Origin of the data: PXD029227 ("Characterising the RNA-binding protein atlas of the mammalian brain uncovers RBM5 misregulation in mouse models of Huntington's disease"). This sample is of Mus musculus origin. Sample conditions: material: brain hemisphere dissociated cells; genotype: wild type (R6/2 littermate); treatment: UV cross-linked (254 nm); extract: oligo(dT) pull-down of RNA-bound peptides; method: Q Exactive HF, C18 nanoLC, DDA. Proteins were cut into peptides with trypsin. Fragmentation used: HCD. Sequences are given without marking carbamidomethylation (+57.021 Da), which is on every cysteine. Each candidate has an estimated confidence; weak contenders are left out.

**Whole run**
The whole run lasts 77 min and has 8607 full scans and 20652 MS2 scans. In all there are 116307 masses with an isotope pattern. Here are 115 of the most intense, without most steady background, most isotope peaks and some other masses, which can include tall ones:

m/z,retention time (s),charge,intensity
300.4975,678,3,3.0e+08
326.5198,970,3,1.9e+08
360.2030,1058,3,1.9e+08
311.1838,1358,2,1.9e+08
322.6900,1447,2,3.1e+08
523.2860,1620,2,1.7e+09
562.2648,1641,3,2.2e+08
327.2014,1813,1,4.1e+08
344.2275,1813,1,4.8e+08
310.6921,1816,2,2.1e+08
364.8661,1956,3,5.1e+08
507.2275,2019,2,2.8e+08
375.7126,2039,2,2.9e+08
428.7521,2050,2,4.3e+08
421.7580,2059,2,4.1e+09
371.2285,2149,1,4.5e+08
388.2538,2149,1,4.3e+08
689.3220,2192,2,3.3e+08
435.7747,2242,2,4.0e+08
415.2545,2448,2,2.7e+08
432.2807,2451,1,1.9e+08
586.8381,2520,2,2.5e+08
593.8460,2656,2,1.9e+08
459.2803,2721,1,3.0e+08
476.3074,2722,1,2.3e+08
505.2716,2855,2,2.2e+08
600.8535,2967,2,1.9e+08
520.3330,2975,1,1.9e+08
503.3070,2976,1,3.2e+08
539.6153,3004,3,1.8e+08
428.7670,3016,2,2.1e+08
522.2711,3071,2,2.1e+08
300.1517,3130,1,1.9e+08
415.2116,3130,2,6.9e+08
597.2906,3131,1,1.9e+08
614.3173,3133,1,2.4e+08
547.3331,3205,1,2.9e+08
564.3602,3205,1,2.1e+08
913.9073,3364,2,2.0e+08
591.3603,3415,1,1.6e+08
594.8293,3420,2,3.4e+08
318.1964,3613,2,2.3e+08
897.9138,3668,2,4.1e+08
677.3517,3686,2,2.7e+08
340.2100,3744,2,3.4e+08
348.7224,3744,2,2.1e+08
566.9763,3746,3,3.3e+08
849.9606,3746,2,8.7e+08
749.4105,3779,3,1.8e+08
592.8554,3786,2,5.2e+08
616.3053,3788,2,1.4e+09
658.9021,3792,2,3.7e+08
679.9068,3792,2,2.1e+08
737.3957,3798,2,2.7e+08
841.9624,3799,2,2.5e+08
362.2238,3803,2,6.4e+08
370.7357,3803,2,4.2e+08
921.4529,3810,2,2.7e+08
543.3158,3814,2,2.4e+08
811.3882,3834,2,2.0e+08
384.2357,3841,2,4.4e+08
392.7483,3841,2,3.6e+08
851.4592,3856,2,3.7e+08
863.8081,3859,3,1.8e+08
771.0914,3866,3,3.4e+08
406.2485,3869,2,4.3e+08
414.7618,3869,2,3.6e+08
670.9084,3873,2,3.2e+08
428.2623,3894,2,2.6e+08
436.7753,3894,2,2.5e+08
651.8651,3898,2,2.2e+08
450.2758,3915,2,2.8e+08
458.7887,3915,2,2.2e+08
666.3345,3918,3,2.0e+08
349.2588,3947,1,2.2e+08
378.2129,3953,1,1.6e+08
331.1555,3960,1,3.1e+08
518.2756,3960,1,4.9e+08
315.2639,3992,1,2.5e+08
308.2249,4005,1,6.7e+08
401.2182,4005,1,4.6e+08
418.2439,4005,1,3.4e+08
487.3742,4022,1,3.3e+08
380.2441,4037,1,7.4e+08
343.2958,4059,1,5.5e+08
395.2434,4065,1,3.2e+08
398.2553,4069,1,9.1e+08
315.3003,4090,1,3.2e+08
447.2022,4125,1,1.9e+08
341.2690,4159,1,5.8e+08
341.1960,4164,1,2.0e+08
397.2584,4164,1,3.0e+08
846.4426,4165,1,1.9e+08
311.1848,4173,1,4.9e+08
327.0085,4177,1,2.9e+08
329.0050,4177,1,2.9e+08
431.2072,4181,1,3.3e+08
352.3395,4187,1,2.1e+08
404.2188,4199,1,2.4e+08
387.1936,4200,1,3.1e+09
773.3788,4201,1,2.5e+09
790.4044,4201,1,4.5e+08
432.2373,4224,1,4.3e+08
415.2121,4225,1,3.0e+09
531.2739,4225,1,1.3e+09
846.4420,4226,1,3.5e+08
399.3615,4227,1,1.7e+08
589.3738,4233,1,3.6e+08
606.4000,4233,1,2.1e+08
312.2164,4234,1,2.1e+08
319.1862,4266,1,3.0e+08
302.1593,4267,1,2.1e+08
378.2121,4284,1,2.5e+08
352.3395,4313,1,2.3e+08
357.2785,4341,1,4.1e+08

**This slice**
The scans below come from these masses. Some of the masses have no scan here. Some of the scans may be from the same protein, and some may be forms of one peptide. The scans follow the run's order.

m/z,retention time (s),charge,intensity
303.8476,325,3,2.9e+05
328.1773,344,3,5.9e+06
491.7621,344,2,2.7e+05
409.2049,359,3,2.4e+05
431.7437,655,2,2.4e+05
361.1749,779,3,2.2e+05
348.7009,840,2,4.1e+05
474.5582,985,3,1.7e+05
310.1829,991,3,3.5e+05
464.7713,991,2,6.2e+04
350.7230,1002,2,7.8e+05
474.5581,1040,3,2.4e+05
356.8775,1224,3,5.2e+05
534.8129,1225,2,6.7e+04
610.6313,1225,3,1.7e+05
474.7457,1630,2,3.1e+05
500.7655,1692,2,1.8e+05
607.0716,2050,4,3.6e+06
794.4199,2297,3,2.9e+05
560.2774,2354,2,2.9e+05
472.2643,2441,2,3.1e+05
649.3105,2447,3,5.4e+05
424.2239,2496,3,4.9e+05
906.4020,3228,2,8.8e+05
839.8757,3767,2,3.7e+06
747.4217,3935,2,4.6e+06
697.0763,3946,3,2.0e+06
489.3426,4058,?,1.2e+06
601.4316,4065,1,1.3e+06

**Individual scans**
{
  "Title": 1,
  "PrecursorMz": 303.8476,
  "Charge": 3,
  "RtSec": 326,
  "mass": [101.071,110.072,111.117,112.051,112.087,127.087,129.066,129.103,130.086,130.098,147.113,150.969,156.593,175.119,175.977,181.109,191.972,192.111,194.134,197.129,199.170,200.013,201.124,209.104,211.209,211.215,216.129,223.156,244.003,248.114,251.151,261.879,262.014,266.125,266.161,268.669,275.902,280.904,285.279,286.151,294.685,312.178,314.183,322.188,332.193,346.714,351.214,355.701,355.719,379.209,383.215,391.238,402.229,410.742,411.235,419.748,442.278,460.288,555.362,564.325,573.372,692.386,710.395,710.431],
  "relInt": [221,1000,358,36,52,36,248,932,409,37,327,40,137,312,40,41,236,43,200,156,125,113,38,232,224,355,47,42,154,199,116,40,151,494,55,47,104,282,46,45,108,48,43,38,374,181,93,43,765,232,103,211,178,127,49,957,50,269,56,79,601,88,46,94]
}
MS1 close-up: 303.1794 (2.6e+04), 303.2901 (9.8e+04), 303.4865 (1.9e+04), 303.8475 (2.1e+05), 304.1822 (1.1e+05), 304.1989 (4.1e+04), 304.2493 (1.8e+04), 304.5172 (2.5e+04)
Top hit: AGAHLKGGAK (0.99)
From: Glyceraldehyde-3-phosphate dehydrogenase (Gapdh, P16858)
Fragment assignments: 147.11 is y_1 | 332.19 is y_4 | 460.29 is y_5 | 573.37 is y_6 | 710.43 is y_7 | 355.72 is y_7²⁺ | 391.24 is y_8²⁺ | 419.75 is y_9²⁺ | 129.07 is b_2 | 692.39 is b_8 | 129.10 is y_1-H2O | 130.09 is y_1-NH3 | 201.12 is y_2-NH3 | 314.18 is y_4-H2O | 411.24 is y_9-NH3²⁺ | 101.07 is a_2 | 181.11 is int AH-CO | 209.10 is int AH | 223.16 is int HL-CO | 251.15 is int HL | 266.13 is int GAH | 322.19 is int AHL | 379.21 is int GAHL | 110.07 is immonium H

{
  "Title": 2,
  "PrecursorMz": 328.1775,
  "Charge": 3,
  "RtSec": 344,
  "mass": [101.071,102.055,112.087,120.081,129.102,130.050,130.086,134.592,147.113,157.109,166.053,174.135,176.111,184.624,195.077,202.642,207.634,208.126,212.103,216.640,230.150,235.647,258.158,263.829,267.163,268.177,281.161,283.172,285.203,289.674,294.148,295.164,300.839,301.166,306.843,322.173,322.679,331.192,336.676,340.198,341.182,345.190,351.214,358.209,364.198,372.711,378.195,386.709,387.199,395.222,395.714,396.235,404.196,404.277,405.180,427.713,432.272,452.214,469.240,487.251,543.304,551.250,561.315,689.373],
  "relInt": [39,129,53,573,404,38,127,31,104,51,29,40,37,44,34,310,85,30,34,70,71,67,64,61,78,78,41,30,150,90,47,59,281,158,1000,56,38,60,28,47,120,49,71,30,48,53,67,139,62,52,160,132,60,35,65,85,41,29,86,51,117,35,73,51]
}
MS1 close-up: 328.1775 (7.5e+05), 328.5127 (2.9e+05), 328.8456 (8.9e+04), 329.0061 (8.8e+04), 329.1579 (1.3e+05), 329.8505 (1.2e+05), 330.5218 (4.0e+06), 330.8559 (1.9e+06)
Top hit: RKFEQM(ox)K (0.99)
From: Polyadenylate-binding protein 1 (Pabpc1, P29341)
Fragment assignments: 147.11 is y_1 | 294.15 is y_2 | 551.25 is y_4 | 285.20 is b_2 | 432.27 is b_3 | 216.64 is b_3²⁺ | 561.32 is b_4 | 281.16 is b_4²⁺ | 689.37 is b_5 | 345.19 is b_5²⁺ | 129.10 is y_1-H2O | 130.09 is y_1-NH3 | 230.15 is y_2-CH4SO | 358.21 is y_3-CH4SO | 404.20 is y_3-H2O | 405.18 is y_3-NH3 | 487.25 is y_4-CH4SO | 268.18 is b_2-NH3 | 134.59 is b_2-NH3²⁺ | 207.63 is b_3-H2O²⁺ | 208.13 is b_3-NH3²⁺ | 543.30 is b_4-H2O | 336.68 is b_5-NH3²⁺ | 404.28 is a_3 | 306.84 is precursor-CH4SO³⁺ | 322.17 is precursor-H2O³⁺ | 101.07 is immonium Q | 102.06 is immonium E | 112.09 is immonium R-NH3 | 120.08 is immonium F

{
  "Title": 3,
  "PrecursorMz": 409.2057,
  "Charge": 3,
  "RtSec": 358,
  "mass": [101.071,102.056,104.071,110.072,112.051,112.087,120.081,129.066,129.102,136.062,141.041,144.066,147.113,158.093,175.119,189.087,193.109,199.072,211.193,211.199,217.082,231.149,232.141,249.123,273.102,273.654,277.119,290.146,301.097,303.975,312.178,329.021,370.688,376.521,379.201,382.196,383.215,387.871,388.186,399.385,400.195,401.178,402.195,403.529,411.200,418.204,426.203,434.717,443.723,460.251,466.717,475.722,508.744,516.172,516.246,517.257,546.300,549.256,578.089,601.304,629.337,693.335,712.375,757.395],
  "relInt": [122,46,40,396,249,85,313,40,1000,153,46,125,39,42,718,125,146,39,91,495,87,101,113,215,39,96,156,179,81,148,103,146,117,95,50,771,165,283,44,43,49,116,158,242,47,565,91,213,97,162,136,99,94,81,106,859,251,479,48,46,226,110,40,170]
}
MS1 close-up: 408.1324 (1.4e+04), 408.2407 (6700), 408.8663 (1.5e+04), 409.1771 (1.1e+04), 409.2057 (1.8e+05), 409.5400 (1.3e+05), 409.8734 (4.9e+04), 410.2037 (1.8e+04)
Top hit: KFEQM(ox)KQDR (0.99)
From: Polyadenylate-binding protein 1 (Pabpc1, P29341)
Fragment assignments: 175.12 is y_1 | 290.15 is y_2 | 418.20 is y_3 | 546.30 is y_4 | 273.65 is y_4²⁺ | 693.34 is y_5 | 411.20 is y_6²⁺ | 475.72 is y_7²⁺ | 549.26 is y_8²⁺ | 158.09 is y_1-NH3 | 400.20 is y_3-H2O | 401.18 is y_3-NH3 | 629.34 is y_5-CH4SO | 757.40 is y_6-CH4SO | 379.20 is y_6-CH4SO²⁺ | 402.20 is y_6-H2O²⁺ | 443.72 is y_7-CH4SO²⁺ | 466.72 is y_7-H2O²⁺ | 517.26 is y_8-CH4SO²⁺ | 388.19 is b_3-NH3 | 516.25 is b_4-NH3 | 387.87 is precursor-CH4SO³⁺ | 403.53 is precursor-NH3³⁺ | 101.07 is immonium Q | 102.06 is immonium E | 112.09 is immonium R-NH3 | 120.08 is immonium F

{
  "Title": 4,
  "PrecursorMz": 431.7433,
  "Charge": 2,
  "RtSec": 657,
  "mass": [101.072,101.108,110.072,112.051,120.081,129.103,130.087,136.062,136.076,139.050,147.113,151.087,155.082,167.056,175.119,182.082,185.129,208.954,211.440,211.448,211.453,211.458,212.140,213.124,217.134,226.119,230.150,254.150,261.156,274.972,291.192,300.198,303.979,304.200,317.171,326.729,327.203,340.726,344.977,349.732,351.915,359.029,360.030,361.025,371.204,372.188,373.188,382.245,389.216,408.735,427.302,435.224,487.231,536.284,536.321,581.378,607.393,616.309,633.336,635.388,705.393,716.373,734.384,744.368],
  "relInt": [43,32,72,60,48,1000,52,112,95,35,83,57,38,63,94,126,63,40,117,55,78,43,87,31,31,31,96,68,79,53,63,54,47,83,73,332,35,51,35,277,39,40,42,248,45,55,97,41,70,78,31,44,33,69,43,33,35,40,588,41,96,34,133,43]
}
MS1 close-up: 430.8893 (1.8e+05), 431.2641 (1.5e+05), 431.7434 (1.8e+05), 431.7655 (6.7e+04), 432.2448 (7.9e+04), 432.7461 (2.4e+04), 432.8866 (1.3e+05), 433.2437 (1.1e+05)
Top hit: KTPFQNK (0.99)
From: Zinc finger RNA-binding protein (Zfr, O88532)
Fragment assignments: 147.11 is y_1 | 261.16 is y_2 | 389.22 is y_3 | 536.28 is y_4 | 633.34 is y_5 | 317.17 is y_5²⁺ | 734.38 is y_6 | 230.15 is b_2 | 327.20 is b_3 | 716.37 is b_6 | 129.10 is y_1-H2O | 130.09 is y_1-NH3 | 371.20 is y_3-H2O | 372.19 is y_3-NH3 | 616.31 is y_5-NH3 | 212.14 is b_2-H2O | 213.12 is b_2-NH3 | 101.11 is a_1 | 373.19 is int PFQ | 487.23 is int PFQN | 101.07 is immonium Q | 120.08 is immonium F

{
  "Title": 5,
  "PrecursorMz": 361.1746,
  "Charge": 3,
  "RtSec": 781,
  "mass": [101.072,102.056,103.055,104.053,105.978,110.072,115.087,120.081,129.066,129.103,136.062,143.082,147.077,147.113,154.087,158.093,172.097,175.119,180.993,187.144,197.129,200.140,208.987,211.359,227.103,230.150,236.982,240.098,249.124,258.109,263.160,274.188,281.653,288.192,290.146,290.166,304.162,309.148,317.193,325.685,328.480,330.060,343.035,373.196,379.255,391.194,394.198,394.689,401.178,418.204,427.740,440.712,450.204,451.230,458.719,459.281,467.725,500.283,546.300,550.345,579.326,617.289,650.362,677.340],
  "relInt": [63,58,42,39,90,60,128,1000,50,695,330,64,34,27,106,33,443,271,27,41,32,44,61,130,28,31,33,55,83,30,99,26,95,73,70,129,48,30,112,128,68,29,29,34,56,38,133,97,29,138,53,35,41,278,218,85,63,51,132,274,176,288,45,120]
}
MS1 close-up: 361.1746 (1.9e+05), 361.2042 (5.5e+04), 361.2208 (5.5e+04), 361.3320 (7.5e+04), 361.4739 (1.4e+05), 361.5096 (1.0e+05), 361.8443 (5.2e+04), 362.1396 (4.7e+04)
Relative to scan 3, this peptide measures about 144.09 Da lighter. Shared peaks include that scan's y_1, y_2, y_3 and y_4.
Top hit: FEQMKQDR (0.99)
From: Polyadenylate-binding protein 1 (Pabpc1, P29341)
Fragment assignments: 175.12 is y_1 | 290.15 is y_2 | 418.20 is y_3 | 546.30 is y_4 | 677.34 is y_5 | 467.73 is y_7²⁺ | 158.09 is y_1-NH3 | 401.18 is y_3-NH3 | 394.20 is y_6-H2O²⁺ | 394.69 is y_6-NH3²⁺ | 458.72 is y_7-H2O²⁺ | 249.12 is a_2 | 101.07 is immonium Q | 102.06 is immonium E | 104.05 is immonium M | 120.08 is immonium F

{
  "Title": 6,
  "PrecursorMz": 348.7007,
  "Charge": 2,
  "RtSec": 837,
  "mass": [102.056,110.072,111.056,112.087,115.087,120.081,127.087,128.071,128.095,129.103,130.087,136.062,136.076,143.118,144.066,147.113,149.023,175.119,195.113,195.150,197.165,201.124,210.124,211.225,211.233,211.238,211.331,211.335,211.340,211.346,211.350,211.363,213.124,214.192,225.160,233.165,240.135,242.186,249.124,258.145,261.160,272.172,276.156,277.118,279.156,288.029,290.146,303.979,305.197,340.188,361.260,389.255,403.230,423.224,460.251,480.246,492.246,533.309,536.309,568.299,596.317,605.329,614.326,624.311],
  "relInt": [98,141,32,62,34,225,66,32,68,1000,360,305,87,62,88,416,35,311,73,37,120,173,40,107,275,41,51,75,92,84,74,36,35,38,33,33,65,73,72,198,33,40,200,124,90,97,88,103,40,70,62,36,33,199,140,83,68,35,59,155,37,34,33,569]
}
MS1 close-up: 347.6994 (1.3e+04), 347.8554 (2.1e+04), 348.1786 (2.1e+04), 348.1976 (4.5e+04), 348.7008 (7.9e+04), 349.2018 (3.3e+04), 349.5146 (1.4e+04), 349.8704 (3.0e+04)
Top hit: unidentified

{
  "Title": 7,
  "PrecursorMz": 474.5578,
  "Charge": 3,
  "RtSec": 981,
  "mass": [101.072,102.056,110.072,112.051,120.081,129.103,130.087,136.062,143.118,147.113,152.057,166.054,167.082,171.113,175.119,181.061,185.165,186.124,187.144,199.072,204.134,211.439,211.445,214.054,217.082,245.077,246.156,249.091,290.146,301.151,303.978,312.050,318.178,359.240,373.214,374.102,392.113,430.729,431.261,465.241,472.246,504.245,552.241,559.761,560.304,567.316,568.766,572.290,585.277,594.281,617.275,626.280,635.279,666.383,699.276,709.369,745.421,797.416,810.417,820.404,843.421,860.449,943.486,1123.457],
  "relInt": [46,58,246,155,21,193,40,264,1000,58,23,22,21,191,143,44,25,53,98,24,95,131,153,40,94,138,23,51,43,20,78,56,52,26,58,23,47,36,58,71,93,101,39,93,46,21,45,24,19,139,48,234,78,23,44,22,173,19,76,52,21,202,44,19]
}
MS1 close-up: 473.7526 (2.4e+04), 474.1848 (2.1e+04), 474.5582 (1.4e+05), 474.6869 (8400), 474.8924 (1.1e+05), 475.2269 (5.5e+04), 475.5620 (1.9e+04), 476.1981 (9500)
Top hit: AVDEM(ox)N(deam)GKELNGK (0.99)
From: Polyadenylate-binding protein 1 (Pabpc1, P29341)
Fragment assignments: 147.11 is y_1 | 204.13 is y_2 | 318.18 is y_3 | 431.26 is y_4 | 560.30 is y_5 | 745.42 is y_7 | 373.21 is y_7²⁺ | 860.45 is y_8 | 430.73 is y_8²⁺ | 504.25 is y_9²⁺ | 568.77 is y_10²⁺ | 626.28 is y_11²⁺ | 171.11 is b_2 | 129.10 is y_1-H2O | 130.09 is y_1-NH3 | 186.12 is y_2-H2O | 301.15 is y_3-NH3 | 843.42 is y_8-NH3 | 943.49 is y_9-CH4SO | 472.25 is y_9-CH4SO²⁺ | 559.76 is y_10-H2O²⁺ | 594.28 is y_11-CH4SO²⁺ | 617.28 is y_11-H2O²⁺ | 143.12 is a_2 | 217.08 is int DE-CO | 245.08 is int DE | 374.10 is int DEM(ox)-H2O | 392.11 is int DEM(ox) | 102.06 is immonium E

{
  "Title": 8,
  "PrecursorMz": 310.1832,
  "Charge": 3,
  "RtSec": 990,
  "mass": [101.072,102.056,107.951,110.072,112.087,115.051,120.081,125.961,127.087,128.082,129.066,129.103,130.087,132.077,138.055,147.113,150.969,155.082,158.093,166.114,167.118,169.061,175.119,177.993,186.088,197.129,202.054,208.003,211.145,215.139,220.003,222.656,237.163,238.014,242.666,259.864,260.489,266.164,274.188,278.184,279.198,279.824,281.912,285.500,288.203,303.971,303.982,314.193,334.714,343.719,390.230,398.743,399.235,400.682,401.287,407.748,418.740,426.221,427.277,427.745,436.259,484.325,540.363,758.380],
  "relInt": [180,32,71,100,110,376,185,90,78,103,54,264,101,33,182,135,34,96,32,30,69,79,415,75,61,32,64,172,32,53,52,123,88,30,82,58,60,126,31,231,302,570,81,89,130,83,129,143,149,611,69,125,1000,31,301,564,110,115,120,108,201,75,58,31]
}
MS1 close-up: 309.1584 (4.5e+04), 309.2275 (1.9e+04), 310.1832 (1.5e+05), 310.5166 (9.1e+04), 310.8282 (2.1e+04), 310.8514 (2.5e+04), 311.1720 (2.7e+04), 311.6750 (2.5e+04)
Top hit: GGQELIRR (0.99)
From: Intercellular adhesion molecule 5 (Icam5, Q60625)
Fragment assignments: 175.12 is y_1 | 166.11 is y_2²⁺ | 222.66 is y_3²⁺ | 279.20 is y_4²⁺ | 343.72 is y_5²⁺ | 407.75 is y_6²⁺ | 436.26 is y_7²⁺ | 115.05 is b_2 | 158.09 is y_1-NH3 | 314.19 is y_2-NH3 | 427.28 is y_3-NH3 | 540.36 is y_4-NH3 | 334.71 is y_5-H2O²⁺ | 398.74 is y_6-H2O²⁺ | 399.24 is y_6-NH3²⁺ | 427.75 is y_7-NH3²⁺ | 186.09 is int GQ | 101.07 is immonium Q | 102.06 is immonium E | 112.09 is immonium R-NH3

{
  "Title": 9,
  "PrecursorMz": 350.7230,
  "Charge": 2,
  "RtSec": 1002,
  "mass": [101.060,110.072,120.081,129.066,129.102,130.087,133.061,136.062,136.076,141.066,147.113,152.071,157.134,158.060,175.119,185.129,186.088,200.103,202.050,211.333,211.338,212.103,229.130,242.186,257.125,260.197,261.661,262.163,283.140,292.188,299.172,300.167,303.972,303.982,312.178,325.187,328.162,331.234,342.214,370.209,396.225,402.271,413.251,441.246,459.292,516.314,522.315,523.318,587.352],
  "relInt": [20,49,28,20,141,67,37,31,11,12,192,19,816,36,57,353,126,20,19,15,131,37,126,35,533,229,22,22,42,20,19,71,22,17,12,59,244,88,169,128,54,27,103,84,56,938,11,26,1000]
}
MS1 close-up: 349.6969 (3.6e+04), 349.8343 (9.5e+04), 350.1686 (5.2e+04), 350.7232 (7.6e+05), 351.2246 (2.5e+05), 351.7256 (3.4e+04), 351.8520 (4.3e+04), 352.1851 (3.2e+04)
Top hit: LAGGAAIK (0.99)
From: Heterogeneous nuclear ribonucleoprotein D-like (Hnrnpdl, D3YTQ3)
Fragment assignments: 147.11 is y_1 | 260.20 is y_2 | 331.23 is y_3 | 402.27 is y_4 | 459.29 is y_5 | 516.31 is y_6 | 587.35 is y_7 | 185.13 is b_2 | 299.17 is b_4 | 370.21 is b_5 | 441.25 is b_6 | 129.10 is y_1-H2O | 130.09 is y_1-NH3 | 242.19 is y_2-H2O | 157.13 is a_2 | 342.21 is a_5 | 413.25 is a_6 | 129.07 is int AG | 186.09 is int AGG | 200.10 is int GAA | 257.13 is int AGGA

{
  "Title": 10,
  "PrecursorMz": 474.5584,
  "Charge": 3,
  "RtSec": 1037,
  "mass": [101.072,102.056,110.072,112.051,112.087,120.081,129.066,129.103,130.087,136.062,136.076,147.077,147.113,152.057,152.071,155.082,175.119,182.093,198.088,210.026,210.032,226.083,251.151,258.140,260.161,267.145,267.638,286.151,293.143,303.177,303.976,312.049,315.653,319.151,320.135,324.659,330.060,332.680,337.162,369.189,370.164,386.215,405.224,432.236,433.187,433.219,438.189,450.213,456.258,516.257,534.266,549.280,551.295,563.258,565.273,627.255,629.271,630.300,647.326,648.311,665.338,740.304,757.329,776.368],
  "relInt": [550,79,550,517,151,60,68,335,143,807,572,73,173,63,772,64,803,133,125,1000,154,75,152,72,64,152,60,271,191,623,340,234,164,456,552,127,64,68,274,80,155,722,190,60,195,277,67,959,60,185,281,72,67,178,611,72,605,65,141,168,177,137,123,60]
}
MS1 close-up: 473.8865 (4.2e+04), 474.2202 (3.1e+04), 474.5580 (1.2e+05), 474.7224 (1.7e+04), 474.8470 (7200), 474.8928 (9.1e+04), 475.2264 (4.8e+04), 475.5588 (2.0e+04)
Top hit: QAHLTNQYM(diox)QR (0.85); other (0.15)
From: Polyadenylate-binding protein 1 (Pabpc1, P29341)
Fragment assignments: 175.12 is y_1 | 303.18 is y_2 | 629.27 is y_4 | 757.33 is y_5 | 337.16 is b_3 | 551.30 is b_5 | 665.34 is b_6 | 286.15 is y_2-NH3 | 740.30 is y_5-NH3 | 182.09 is b_2-H2O | 319.15 is b_3-H2O | 320.14 is b_3-NH3 | 432.24 is b_4-H2O | 433.22 is b_4-NH3 | 534.27 is b_5-NH3 | 267.15 is b_5-H2O²⁺ | 267.64 is b_5-NH3²⁺ | 647.33 is b_6-H2O | 648.31 is b_6-NH3 | 324.66 is b_6-NH3²⁺ | 776.37 is b_7-NH3 | 101.07 is a_1 | 251.15 is int HL | 110.07 is immonium H | 112.09 is immonium R-NH3 | 136.08 is immonium Y

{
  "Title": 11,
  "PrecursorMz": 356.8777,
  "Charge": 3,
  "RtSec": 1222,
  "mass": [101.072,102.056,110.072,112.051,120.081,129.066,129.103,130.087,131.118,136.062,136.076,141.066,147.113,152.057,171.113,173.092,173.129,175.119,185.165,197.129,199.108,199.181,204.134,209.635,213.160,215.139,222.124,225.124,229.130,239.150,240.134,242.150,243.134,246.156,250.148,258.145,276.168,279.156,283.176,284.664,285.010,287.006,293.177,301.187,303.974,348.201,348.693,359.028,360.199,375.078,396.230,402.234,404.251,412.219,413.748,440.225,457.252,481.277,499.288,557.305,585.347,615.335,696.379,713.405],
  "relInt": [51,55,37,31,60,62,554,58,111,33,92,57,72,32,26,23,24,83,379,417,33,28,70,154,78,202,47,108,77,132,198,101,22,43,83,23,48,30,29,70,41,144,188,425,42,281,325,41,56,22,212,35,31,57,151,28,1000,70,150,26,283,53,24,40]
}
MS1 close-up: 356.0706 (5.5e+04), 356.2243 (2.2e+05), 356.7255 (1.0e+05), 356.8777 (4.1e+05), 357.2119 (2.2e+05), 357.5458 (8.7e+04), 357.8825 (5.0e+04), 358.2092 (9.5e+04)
Top hit: ELLQKPNAR (0.99)
From: Metabotropic glutamate receptor 3 (Grm3, Q9QYS2)
Fragment assignments: 175.12 is y_1 | 246.16 is y_2 | 360.20 is y_3 | 457.25 is y_4 | 229.13 is y_4²⁺ | 585.35 is y_5 | 293.18 is y_5²⁺ | 713.41 is y_6 | 413.75 is y_7²⁺ | 276.17 is y_7³⁺ | 243.13 is b_2 | 440.23 is y_4-NH3 | 284.66 is y_5-NH3²⁺ | 696.38 is y_6-NH3 | 348.69 is y_6-NH3²⁺ | 225.12 is b_2-H2O | 102.06 is a_1 | 215.14 is a_2 | 101.07 is immonium Q

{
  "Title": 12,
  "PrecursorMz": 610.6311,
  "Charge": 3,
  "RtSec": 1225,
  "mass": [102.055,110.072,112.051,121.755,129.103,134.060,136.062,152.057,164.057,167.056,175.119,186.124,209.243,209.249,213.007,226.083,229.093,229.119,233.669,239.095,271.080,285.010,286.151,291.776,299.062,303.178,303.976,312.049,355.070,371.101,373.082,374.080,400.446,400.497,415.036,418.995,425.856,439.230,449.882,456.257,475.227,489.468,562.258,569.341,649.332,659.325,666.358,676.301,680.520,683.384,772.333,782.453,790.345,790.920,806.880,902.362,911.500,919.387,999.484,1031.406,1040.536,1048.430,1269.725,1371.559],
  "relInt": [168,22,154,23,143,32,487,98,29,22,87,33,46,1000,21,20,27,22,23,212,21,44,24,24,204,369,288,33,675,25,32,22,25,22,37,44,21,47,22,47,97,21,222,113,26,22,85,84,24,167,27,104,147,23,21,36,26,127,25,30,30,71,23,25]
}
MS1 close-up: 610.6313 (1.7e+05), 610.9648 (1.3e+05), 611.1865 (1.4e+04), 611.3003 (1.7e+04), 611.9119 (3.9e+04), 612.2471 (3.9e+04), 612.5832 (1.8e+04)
Top hit: KVNNLNVEENNSGDQR (0.99)
From: Melanoma-associated antigen D1 (Maged1, Q9QYH6)
Fragment assignments: 175.12 is y_1 | 303.18 is y_2 | 475.23 is y_4 | 562.26 is y_5 | 676.30 is y_6 | 790.35 is y_7 | 919.39 is y_8 | 1048.43 is y_9 | 456.26 is b_4 | 569.34 is b_5 | 683.38 is b_6 | 782.45 is b_7 | 911.50 is b_8 | 1040.54 is b_9 | 286.15 is y_2-NH3 | 772.33 is y_7-H2O | 902.36 is y_8-NH3 | 1031.41 is y_9-NH3 | 439.23 is b_4-NH3 | 666.36 is b_6-NH3 | 102.06 is immonium E

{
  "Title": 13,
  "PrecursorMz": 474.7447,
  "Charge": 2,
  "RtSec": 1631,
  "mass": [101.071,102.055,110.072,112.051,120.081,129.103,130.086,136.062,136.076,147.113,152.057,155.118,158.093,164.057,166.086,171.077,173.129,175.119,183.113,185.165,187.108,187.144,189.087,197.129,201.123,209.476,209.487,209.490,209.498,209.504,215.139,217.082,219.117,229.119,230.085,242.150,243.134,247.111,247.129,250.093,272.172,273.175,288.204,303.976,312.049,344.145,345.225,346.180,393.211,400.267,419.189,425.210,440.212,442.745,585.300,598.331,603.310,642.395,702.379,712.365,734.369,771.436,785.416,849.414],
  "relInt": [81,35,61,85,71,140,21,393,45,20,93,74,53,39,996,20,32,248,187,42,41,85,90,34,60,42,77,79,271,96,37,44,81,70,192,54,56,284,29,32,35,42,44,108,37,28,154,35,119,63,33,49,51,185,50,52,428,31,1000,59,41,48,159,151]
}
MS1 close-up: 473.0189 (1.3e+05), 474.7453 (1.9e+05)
Top hit: VM(ox)VEEGLR (0.99)
From: Phosphatidylserine lipase ABHD16A (Abhd16a, Q9Z1Q2)
Fragment assignments: 175.12 is y_1 | 288.20 is y_2 | 345.23 is y_3 | 603.31 is y_5 | 702.38 is y_6 | 849.41 is y_7 | 425.21 is y_7²⁺ | 247.11 is b_2 | 346.18 is b_3 | 158.09 is y_1-NH3 | 585.30 is y_5-H2O | 785.42 is y_7-CH4SO | 393.21 is y_7-CH4SO²⁺ | 183.11 is b_2-CH4SO | 219.12 is a_2 | 442.75 is precursor-CH4SO²⁺ | 102.06 is immonium E

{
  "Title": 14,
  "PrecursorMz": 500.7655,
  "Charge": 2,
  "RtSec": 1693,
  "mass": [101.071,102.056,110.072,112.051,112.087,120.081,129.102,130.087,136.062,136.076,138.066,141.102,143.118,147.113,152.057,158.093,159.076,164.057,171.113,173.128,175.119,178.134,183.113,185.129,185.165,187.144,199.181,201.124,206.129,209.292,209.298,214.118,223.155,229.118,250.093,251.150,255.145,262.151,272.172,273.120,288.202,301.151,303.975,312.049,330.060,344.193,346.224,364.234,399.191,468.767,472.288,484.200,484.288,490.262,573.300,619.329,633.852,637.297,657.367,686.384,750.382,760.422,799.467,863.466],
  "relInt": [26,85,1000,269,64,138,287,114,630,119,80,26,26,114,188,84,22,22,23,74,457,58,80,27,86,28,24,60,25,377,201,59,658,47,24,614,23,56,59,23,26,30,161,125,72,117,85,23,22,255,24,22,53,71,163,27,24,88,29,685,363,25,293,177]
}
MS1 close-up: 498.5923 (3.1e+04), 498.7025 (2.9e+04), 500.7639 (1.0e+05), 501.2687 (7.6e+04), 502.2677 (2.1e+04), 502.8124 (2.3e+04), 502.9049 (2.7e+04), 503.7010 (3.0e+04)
Top hit: HLLM(ox)SIDR (0.99)
From: Small ribosomal subunit protein uS15m (Mrps15, Q9DC71)
Fragment assignments: 175.12 is y_1 | 490.26 is y_4 | 637.30 is y_5 | 750.38 is y_6 | 863.47 is y_7 | 251.15 is b_2 | 364.23 is b_3 | 158.09 is y_1-NH3 | 273.12 is y_2-NH3 | 573.30 is y_5-CH4SO | 686.38 is y_6-CH4SO | 799.47 is y_7-CH4SO | 346.22 is b_3-H2O | 223.16 is a_2 | 468.77 is precursor-CH4SO²⁺ | 110.07 is immonium H | 112.09 is immonium R-NH3

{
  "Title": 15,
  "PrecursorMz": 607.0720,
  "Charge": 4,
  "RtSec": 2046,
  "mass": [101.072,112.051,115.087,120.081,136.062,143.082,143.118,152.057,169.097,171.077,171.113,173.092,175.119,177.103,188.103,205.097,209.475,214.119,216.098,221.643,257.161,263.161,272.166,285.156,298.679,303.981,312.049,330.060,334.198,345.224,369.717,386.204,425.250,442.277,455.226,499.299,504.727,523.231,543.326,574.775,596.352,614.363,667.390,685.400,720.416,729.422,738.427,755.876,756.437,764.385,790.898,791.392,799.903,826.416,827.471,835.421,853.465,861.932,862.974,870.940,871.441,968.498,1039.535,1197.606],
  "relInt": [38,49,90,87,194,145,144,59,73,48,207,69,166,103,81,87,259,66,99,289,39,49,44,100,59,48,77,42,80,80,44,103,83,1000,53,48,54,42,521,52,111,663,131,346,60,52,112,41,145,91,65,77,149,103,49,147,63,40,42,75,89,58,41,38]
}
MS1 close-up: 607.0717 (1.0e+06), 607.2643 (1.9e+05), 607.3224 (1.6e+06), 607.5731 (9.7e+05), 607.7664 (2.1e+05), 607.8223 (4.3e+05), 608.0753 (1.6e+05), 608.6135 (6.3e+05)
Top hit: VANTSTQTM(ox)GPR(me2)PAAAAAAATPAVR (0.80); other (0.20)
From: Polyadenylate-binding protein 1 (Pabpc1, P29341), if the peptide is right
Fragment assignments: 175.12 is y_1 | 345.22 is y_3 | 442.28 is y_4 | 221.64 is y_4²⁺ | 543.33 is y_5 | 272.17 is y_5²⁺ | 614.36 is y_6 | 685.40 is y_7 | 756.44 is y_8 | 827.47 is y_9 | 738.43 is y_16²⁺ | 171.11 is b_2 | 285.16 is b_3 | 386.20 is b_4 | 764.39 is b_15²⁺ | 799.90 is b_16²⁺ | 835.42 is b_17²⁺ | 870.94 is b_18²⁺ | 425.25 is y_4-NH3 | 263.16 is y_5-H2O²⁺ | 596.35 is y_6-H2O | 298.68 is y_6-H2O²⁺ | 667.39 is y_7-H2O | 334.20 is y_7-H2O²⁺ | 369.72 is y_8-H2O²⁺ | 729.42 is y_16-H2O²⁺ | 853.47 is y_18-H2O²⁺ | 455.23 is b_5-H2O | 755.88 is b_15-NH3²⁺ | 790.90 is b_16-H2O²⁺ | 791.39 is b_16-NH3²⁺ | 826.42 is b_17-H2O²⁺ | 861.93 is b_18-H2O²⁺ | 143.12 is a_2 | 257.16 is a_3 | 115.09 is int AA-CO | 143.08 is int AA | 169.10 is int PA | 173.09 is int AT | 188.10 is int NT-CO | 214.12 is int AAA | 216.10 is int NT | 101.07 is immonium Q | 871.44 is b_18²⁺ M+1

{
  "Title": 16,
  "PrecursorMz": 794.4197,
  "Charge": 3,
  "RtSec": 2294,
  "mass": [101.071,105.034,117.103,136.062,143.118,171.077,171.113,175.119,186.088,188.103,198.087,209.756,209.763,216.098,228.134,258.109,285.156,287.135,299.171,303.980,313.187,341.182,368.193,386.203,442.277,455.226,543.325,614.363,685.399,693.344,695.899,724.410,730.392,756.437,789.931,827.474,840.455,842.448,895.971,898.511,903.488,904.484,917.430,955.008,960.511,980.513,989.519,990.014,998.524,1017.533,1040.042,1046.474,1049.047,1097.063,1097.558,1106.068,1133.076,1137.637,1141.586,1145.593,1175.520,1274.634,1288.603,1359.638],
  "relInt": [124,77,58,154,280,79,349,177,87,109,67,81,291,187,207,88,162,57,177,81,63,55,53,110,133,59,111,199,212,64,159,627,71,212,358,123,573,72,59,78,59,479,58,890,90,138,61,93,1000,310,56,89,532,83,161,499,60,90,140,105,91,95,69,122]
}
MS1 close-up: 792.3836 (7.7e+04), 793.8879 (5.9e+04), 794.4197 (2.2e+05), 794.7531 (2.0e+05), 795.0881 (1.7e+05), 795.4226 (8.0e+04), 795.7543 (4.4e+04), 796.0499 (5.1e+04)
Top hit: VANTSTQTMGPRPAAAAAAATPAVR (0.99)
From: Polyadenylate-binding protein 1 (Pabpc1, P29341)
Fragment assignments: 175.12 is y_1 | 442.28 is y_4 | 543.33 is y_5 | 614.36 is y_6 | 685.40 is y_7 | 756.44 is y_8 | 827.47 is y_9 | 898.51 is y_10 | 1137.64 is y_13 | 695.90 is y_15²⁺ | 724.41 is y_16²⁺ | 789.93 is y_17²⁺ | 840.46 is y_18²⁺ | 904.48 is y_19²⁺ | 955.01 is y_20²⁺ | 998.52 is y_21²⁺ | 1049.05 is y_22²⁺ | 1106.07 is y_23²⁺ | 1141.59 is y_24²⁺ | 171.11 is b_2 | 285.16 is b_3 | 386.20 is b_4 | 299.17 is y_6-NH3²⁺ | 895.97 is y_19-NH3²⁺ | 989.52 is y_21-H2O²⁺ | 990.01 is y_21-NH3²⁺ | 1040.04 is y_22-H2O²⁺ | 1097.06 is y_23-H2O²⁺ | 1097.56 is y_23-NH3²⁺ | 1133.08 is y_24-NH3²⁺ | 368.19 is b_4-H2O | 455.23 is b_5-H2O | 143.12 is a_2 | 186.09 is int AN | 188.10 is int NT-CO | 198.09 is int NT-H2O | 216.10 is int NT | 287.14 is int ANT | 341.18 is int AATP | 101.07 is immonium Q
Probably mixed in: VQALEEANNDLENK (2+), giving 228.13 is b_2 | 917.43 is y_8 | 1046.47 is y_9 | 1175.52 is y_10 | 1288.60 is y_11 | 1359.64 is y_12

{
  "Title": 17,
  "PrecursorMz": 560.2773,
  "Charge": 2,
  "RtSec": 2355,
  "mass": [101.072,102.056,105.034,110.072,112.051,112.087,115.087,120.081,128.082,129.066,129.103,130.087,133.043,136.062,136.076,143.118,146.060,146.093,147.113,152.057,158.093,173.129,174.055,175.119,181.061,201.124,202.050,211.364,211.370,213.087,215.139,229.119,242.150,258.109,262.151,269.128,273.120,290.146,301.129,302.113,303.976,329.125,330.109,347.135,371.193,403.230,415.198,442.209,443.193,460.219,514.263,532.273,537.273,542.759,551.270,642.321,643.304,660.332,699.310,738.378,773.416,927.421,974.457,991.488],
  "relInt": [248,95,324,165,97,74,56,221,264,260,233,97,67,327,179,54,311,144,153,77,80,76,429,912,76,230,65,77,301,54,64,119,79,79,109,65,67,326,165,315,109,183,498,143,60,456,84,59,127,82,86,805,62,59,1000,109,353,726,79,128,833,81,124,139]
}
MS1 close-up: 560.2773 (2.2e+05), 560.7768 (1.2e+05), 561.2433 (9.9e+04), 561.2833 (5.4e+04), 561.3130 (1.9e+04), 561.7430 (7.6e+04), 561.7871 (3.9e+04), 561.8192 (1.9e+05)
Top hit: QW(diox)LQEIDR (0.90)
From: Ras-related protein Rab-1A (Rab1a, P62821) (or a close relative)
Fragment assignments: 175.12 is y_1 | 290.15 is y_2 | 403.23 is y_3 | 532.27 is y_4 | 660.33 is y_5 | 773.42 is y_6 | 991.49 is y_7 | 347.14 is b_2 | 460.22 is b_3 | 158.09 is y_1-NH3 | 273.12 is y_2-NH3 | 514.26 is y_4-H2O | 642.32 is y_5-H2O | 643.30 is y_5-NH3 | 974.46 is y_7-NH3 | 329.13 is b_2-H2O | 330.11 is b_2-NH3 | 442.21 is b_3-H2O | 443.19 is b_3-NH3 | 699.31 is b_5-H2O | 927.42 is b_7-H2O | 101.07 is a_1 | 551.27 is precursor-H2O²⁺ | 201.12 is int ID-CO | 229.12 is int ID | 242.15 is int LQ | 258.11 is int QE | 371.19 is int LQE | 102.06 is immonium E | 112.09 is immonium R-NH3

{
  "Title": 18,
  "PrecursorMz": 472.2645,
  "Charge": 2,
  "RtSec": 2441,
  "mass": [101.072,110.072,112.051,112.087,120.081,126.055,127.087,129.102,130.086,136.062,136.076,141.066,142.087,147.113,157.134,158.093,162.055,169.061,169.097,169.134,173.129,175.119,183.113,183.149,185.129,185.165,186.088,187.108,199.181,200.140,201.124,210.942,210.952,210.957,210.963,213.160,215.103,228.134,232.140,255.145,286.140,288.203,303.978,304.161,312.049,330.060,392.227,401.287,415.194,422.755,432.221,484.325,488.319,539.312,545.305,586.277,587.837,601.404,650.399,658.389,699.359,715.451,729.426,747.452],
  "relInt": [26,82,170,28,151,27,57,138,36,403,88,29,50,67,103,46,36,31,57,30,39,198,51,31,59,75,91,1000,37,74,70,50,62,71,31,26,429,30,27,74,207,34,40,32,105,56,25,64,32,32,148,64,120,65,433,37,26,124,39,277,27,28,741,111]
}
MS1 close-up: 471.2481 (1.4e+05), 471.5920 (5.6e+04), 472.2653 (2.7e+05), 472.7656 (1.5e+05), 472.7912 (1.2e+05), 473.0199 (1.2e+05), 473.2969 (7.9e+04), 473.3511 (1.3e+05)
Top hit: DVALLQER (0.90); DVAILQER (0.10)
Mass alone cannot separate the I and L versions.
From: Melanoma-associated antigen D1 (Maged1, Q9QYH6)
Fragment assignments under the best match: 175.12 is y_1 | 304.16 is y_2 | 432.22 is y_3 | 545.31 is y_4 | 658.39 is y_5 | 729.43 is y_6 | 215.10 is b_2 | 286.14 is b_3 | 158.09 is y_1-NH3 | 415.19 is y_3-NH3 | 187.11 is a_2 | 157.13 is int AL-CO | 185.13 is int AL | 101.07 is immonium Q | 112.09 is immonium R-NH3

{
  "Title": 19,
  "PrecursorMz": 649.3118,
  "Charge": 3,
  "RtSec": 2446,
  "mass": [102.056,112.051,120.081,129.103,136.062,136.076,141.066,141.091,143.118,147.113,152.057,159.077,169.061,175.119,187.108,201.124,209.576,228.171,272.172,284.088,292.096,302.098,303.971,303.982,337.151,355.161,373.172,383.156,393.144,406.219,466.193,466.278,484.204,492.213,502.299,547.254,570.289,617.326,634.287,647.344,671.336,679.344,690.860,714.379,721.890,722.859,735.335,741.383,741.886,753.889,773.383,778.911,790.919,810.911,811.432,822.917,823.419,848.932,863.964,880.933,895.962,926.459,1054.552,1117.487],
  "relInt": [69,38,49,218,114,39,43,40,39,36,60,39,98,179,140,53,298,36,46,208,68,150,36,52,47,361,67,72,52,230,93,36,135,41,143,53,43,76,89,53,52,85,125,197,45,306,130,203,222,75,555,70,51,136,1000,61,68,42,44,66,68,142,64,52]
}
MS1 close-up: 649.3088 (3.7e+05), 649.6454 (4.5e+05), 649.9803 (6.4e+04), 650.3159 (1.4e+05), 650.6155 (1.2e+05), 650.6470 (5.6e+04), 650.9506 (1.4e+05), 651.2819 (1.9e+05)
Top hit: EGDVTSGM(ox)VKDPPDVLDR (0.99)
From: Zinc finger RNA-binding protein (Zfr, O88532)
Fragment assignments: 175.12 is y_1 | 502.30 is y_4 | 617.33 is y_5 | 714.38 is y_6 | 811.43 is y_7 | 406.22 is y_7²⁺ | 926.46 is y_8 | 1054.55 is y_9 | 679.34 is y_12²⁺ | 722.86 is y_13²⁺ | 773.38 is y_14²⁺ | 822.92 is y_15²⁺ | 302.10 is b_3 | 647.34 is y_12-CH4SO²⁺ | 690.86 is y_13-CH4SO²⁺ | 741.38 is y_14-CH4SO²⁺ | 790.92 is y_15-CH4SO²⁺ | 169.06 is b_2-H2O | 284.09 is b_3-H2O | 383.16 is b_4-H2O | 484.20 is b_5-H2O | 1117.49 is b_11-H2O | 102.06 is a_1 | 159.08 is a_2 | 201.12 is int VT | 228.17 is int VK | 292.10 is int SGM(ox) | 373.17 is int GDVT | 393.14 is int TSGM(ox) | 741.89 is y_14-CH4SO²⁺ M+1 | 823.42 is y_15²⁺ M+1

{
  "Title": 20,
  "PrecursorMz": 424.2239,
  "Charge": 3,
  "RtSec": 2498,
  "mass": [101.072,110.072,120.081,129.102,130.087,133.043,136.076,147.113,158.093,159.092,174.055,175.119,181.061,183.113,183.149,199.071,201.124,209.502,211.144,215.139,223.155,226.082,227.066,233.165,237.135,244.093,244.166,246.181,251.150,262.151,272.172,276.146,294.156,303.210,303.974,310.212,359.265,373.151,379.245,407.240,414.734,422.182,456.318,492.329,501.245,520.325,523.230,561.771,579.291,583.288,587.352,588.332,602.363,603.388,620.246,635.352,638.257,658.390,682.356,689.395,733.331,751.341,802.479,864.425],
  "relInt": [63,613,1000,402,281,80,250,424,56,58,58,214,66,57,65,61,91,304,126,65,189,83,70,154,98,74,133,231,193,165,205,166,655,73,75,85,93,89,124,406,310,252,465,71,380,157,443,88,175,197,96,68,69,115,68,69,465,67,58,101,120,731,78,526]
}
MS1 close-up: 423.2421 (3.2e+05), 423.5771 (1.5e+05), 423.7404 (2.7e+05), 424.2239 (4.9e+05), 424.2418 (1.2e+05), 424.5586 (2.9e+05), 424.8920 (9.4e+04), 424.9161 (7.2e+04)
Top hit: LGVHILDTCSR (0.99)
From: Metabotropic glutamate receptor 3 (Grm3, Q9QYS2)
Fragment assignments: 175.12 is y_1 | 262.15 is y_2 | 422.18 is y_3 | 523.23 is y_4 | 638.26 is y_5 | 751.34 is y_6 | 864.43 is y_7 | 501.25 is y_8²⁺ | 579.29 is y_10²⁺ | 407.24 is b_4 | 520.33 is b_5 | 158.09 is y_1-NH3 | 620.25 is y_5-H2O | 733.33 is y_6-H2O | 379.25 is a_4 | 492.33 is a_5 | 294.16 is int GVH | 110.07 is immonium H | 133.04 is immonium C(cam)

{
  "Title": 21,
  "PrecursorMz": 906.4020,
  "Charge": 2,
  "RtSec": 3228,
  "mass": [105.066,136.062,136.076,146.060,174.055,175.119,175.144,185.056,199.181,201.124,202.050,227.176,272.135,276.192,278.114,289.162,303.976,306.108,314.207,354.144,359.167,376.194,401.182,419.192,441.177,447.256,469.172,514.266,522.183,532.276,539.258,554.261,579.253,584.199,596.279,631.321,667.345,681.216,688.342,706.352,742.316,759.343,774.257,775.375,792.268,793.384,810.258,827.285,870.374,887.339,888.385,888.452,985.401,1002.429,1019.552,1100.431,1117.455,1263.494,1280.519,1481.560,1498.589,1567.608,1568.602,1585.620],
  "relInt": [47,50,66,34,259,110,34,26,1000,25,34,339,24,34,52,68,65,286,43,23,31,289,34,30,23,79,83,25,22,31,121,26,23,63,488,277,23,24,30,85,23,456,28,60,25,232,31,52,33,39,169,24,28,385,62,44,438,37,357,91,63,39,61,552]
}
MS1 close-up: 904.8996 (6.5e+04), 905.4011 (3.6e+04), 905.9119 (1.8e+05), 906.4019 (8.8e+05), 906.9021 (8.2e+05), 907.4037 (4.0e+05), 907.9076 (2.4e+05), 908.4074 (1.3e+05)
Top hit: LISW(diox)YDNEYGYSNR (0.90)
From: Glyceraldehyde-3-phosphate dehydrogenase (Gapdh, P16858)
Fragment assignments: 175.12 is y_1 | 289.16 is y_2 | 376.19 is y_3 | 539.26 is y_4 | 596.28 is y_5 | 759.34 is y_6 | 888.39 is y_7 | 1002.43 is y_8 | 1117.46 is y_9 | 1280.52 is y_10 | 1498.59 is y_11 | 1585.62 is y_12 | 227.18 is b_2 | 314.21 is b_3 | 532.28 is b_4 | 272.14 is y_2-NH3 | 359.17 is y_3-NH3 | 579.25 is y_5-NH3 | 742.32 is y_6-NH3 | 870.37 is y_7-H2O | 985.40 is y_8-NH3 | 1100.43 is y_9-NH3 | 1263.49 is y_10-NH3 | 1481.56 is y_11-NH3 | 1567.61 is y_12-H2O | 1568.60 is y_12-NH3 | 514.27 is b_4-H2O | 199.18 is a_2 | 201.12 is int IS | 278.11 is int SW(diox)-CO | 306.11 is int SW(diox) | 401.18 is int ISW(diox)-H2O | 419.19 is int ISW(diox) | 469.17 is int SW(diox)Y | 522.18 is int YDNE | 584.20 is int SW(diox)YD | 136.08 is immonium Y

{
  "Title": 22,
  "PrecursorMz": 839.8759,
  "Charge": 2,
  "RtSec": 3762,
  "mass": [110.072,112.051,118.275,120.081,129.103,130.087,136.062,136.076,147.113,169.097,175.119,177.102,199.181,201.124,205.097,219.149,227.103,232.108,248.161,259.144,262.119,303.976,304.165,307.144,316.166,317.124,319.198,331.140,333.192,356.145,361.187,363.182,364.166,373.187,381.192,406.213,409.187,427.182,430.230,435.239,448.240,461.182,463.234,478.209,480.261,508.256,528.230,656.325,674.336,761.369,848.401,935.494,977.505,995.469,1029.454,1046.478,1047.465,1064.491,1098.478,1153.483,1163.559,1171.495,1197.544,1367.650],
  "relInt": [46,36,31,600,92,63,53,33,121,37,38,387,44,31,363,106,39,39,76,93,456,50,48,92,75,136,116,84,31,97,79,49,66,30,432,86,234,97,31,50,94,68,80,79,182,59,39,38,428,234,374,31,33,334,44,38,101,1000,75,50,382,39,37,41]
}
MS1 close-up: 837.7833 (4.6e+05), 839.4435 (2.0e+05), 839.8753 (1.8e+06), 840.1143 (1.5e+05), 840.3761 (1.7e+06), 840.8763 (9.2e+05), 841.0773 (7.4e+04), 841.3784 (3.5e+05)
Top hit: not identified

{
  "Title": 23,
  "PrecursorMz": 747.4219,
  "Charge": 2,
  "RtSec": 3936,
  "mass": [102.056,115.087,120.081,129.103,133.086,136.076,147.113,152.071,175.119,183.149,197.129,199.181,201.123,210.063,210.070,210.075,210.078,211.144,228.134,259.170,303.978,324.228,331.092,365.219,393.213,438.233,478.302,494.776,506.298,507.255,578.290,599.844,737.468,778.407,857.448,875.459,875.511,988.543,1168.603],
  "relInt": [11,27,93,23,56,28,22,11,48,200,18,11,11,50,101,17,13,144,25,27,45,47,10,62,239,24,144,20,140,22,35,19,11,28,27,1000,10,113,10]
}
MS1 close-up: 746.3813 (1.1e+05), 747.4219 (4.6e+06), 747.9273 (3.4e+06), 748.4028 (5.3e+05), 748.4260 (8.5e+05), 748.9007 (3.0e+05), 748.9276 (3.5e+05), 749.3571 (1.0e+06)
Top hit: (pyro)-QLAPLLPSLASSASR (0.99)
From: Heterogeneous nuclear ribonucleoprotein D-like (Hnrnpdl, D3YTQ3)
Fragment assignments: 175.12 is y_1 | 507.26 is y_5 | 578.29 is y_6 | 778.41 is y_8 | 875.46 is y_9 | 438.23 is y_9²⁺ | 988.54 is y_10 | 494.78 is y_10²⁺ | 599.84 is y_12²⁺ | 393.21 is b_4 | 506.30 is b_5 | 857.45 is y_9-H2O | 197.13 is a_2 | 365.22 is a_4 | 478.30 is a_5 | 183.15 is int PL-CO | 201.12 is int SL | 211.14 is int PL | 324.23 is int PLL

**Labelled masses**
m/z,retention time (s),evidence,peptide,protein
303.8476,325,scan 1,AGAHLKGGAK,Gapdh
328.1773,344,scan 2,RKFEQM(ox)K,Pabpc1
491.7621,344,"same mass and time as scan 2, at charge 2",RKFEQM(ox)K,Pabpc1
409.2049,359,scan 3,KFEQM(ox)KQDR,Pabpc1
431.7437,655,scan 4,KTPFQNK,Zfr
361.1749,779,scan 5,FEQMKQDR,Pabpc1
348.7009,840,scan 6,unassigned,-
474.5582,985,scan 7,AVDEM(ox)N(deam)GKELNGK,Pabpc1
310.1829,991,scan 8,GGQELIRR,Icam5
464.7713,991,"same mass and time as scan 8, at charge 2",GGQELIRR,Icam5
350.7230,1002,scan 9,LAGGAAIK,Hnrnpdl
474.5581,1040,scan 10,QAHLTNQYM(diox)QR,Pabpc1
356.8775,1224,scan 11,ELLQKPNAR,Grm3
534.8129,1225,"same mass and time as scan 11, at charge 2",ELLQKPNAR,Grm3
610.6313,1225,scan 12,KVNNLNVEENNSGDQR,Maged1
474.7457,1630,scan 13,VM(ox)VEEGLR,Abhd16a
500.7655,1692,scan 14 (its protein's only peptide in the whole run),HLLM(ox)SIDR,Mrps15 (rests on one peptide)
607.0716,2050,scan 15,VANTSTQTM(ox)GPR(me2)PAAAAAAATPAVR (uncertain),"Pabpc1, if the peptide is right"
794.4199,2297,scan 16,VANTSTQTMGPRPAAAAAAATPAVR,Pabpc1
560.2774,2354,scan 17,QW(diox)LQEIDR,Rab1a (or a close relative)
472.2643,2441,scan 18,DVALLQER,Maged1
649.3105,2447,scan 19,EGDVTSGM(ox)VKDPPDVLDR,Zfr
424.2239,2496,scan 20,LGVHILDTCSR,Grm3
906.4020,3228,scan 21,LISW(diox)YDNEYGYSNR,Gapdh
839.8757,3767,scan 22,unassigned,-
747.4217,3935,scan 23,(pyro)-QLAPLLPSLASSASR,Hnrnpdl
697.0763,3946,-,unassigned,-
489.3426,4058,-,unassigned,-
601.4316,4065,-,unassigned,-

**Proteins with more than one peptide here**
- Scans 1 and 21: 2 peptides of Glyceraldehyde-3-phosphate dehydrogenase (Gapdh, P16858). These scans cover residues 106-115 and 308-321 of its 333 residues.
- Scans 2, 3, 5, 7, 10 and 16: 6 peptides of Polyadenylate-binding protein 1 (Pabpc1, P29341). These scans cover residues 247-259, 278-287, 375-385 and 482-506 of its 636 residues. Scan 15 may belong here too.
- Scans 4 and 19: 2 peptides of Zinc finger RNA-binding protein (Zfr, O88532). These scans cover residues 311-317 and 879-896 of its 1074 residues.
- Scans 9 and 23: 2 peptides of Heterogeneous nuclear ribonucleoprotein D-like (Hnrnpdl, D3YTQ3). These scans cover residues 37-51 and 69-76 of its 420 residues.
- Scans 11 and 20: 2 peptides of Metabotropic glutamate receptor 3 (Grm3, Q9QYS2). These scans cover residues 91-101 and 262-270 of its 879 residues.
- Scans 12 and 18: 2 peptides of Melanoma-associated antigen D1 (Maged1, Q9QYH6). These scans cover residues 246-261 and 464-471 of its 775 residues.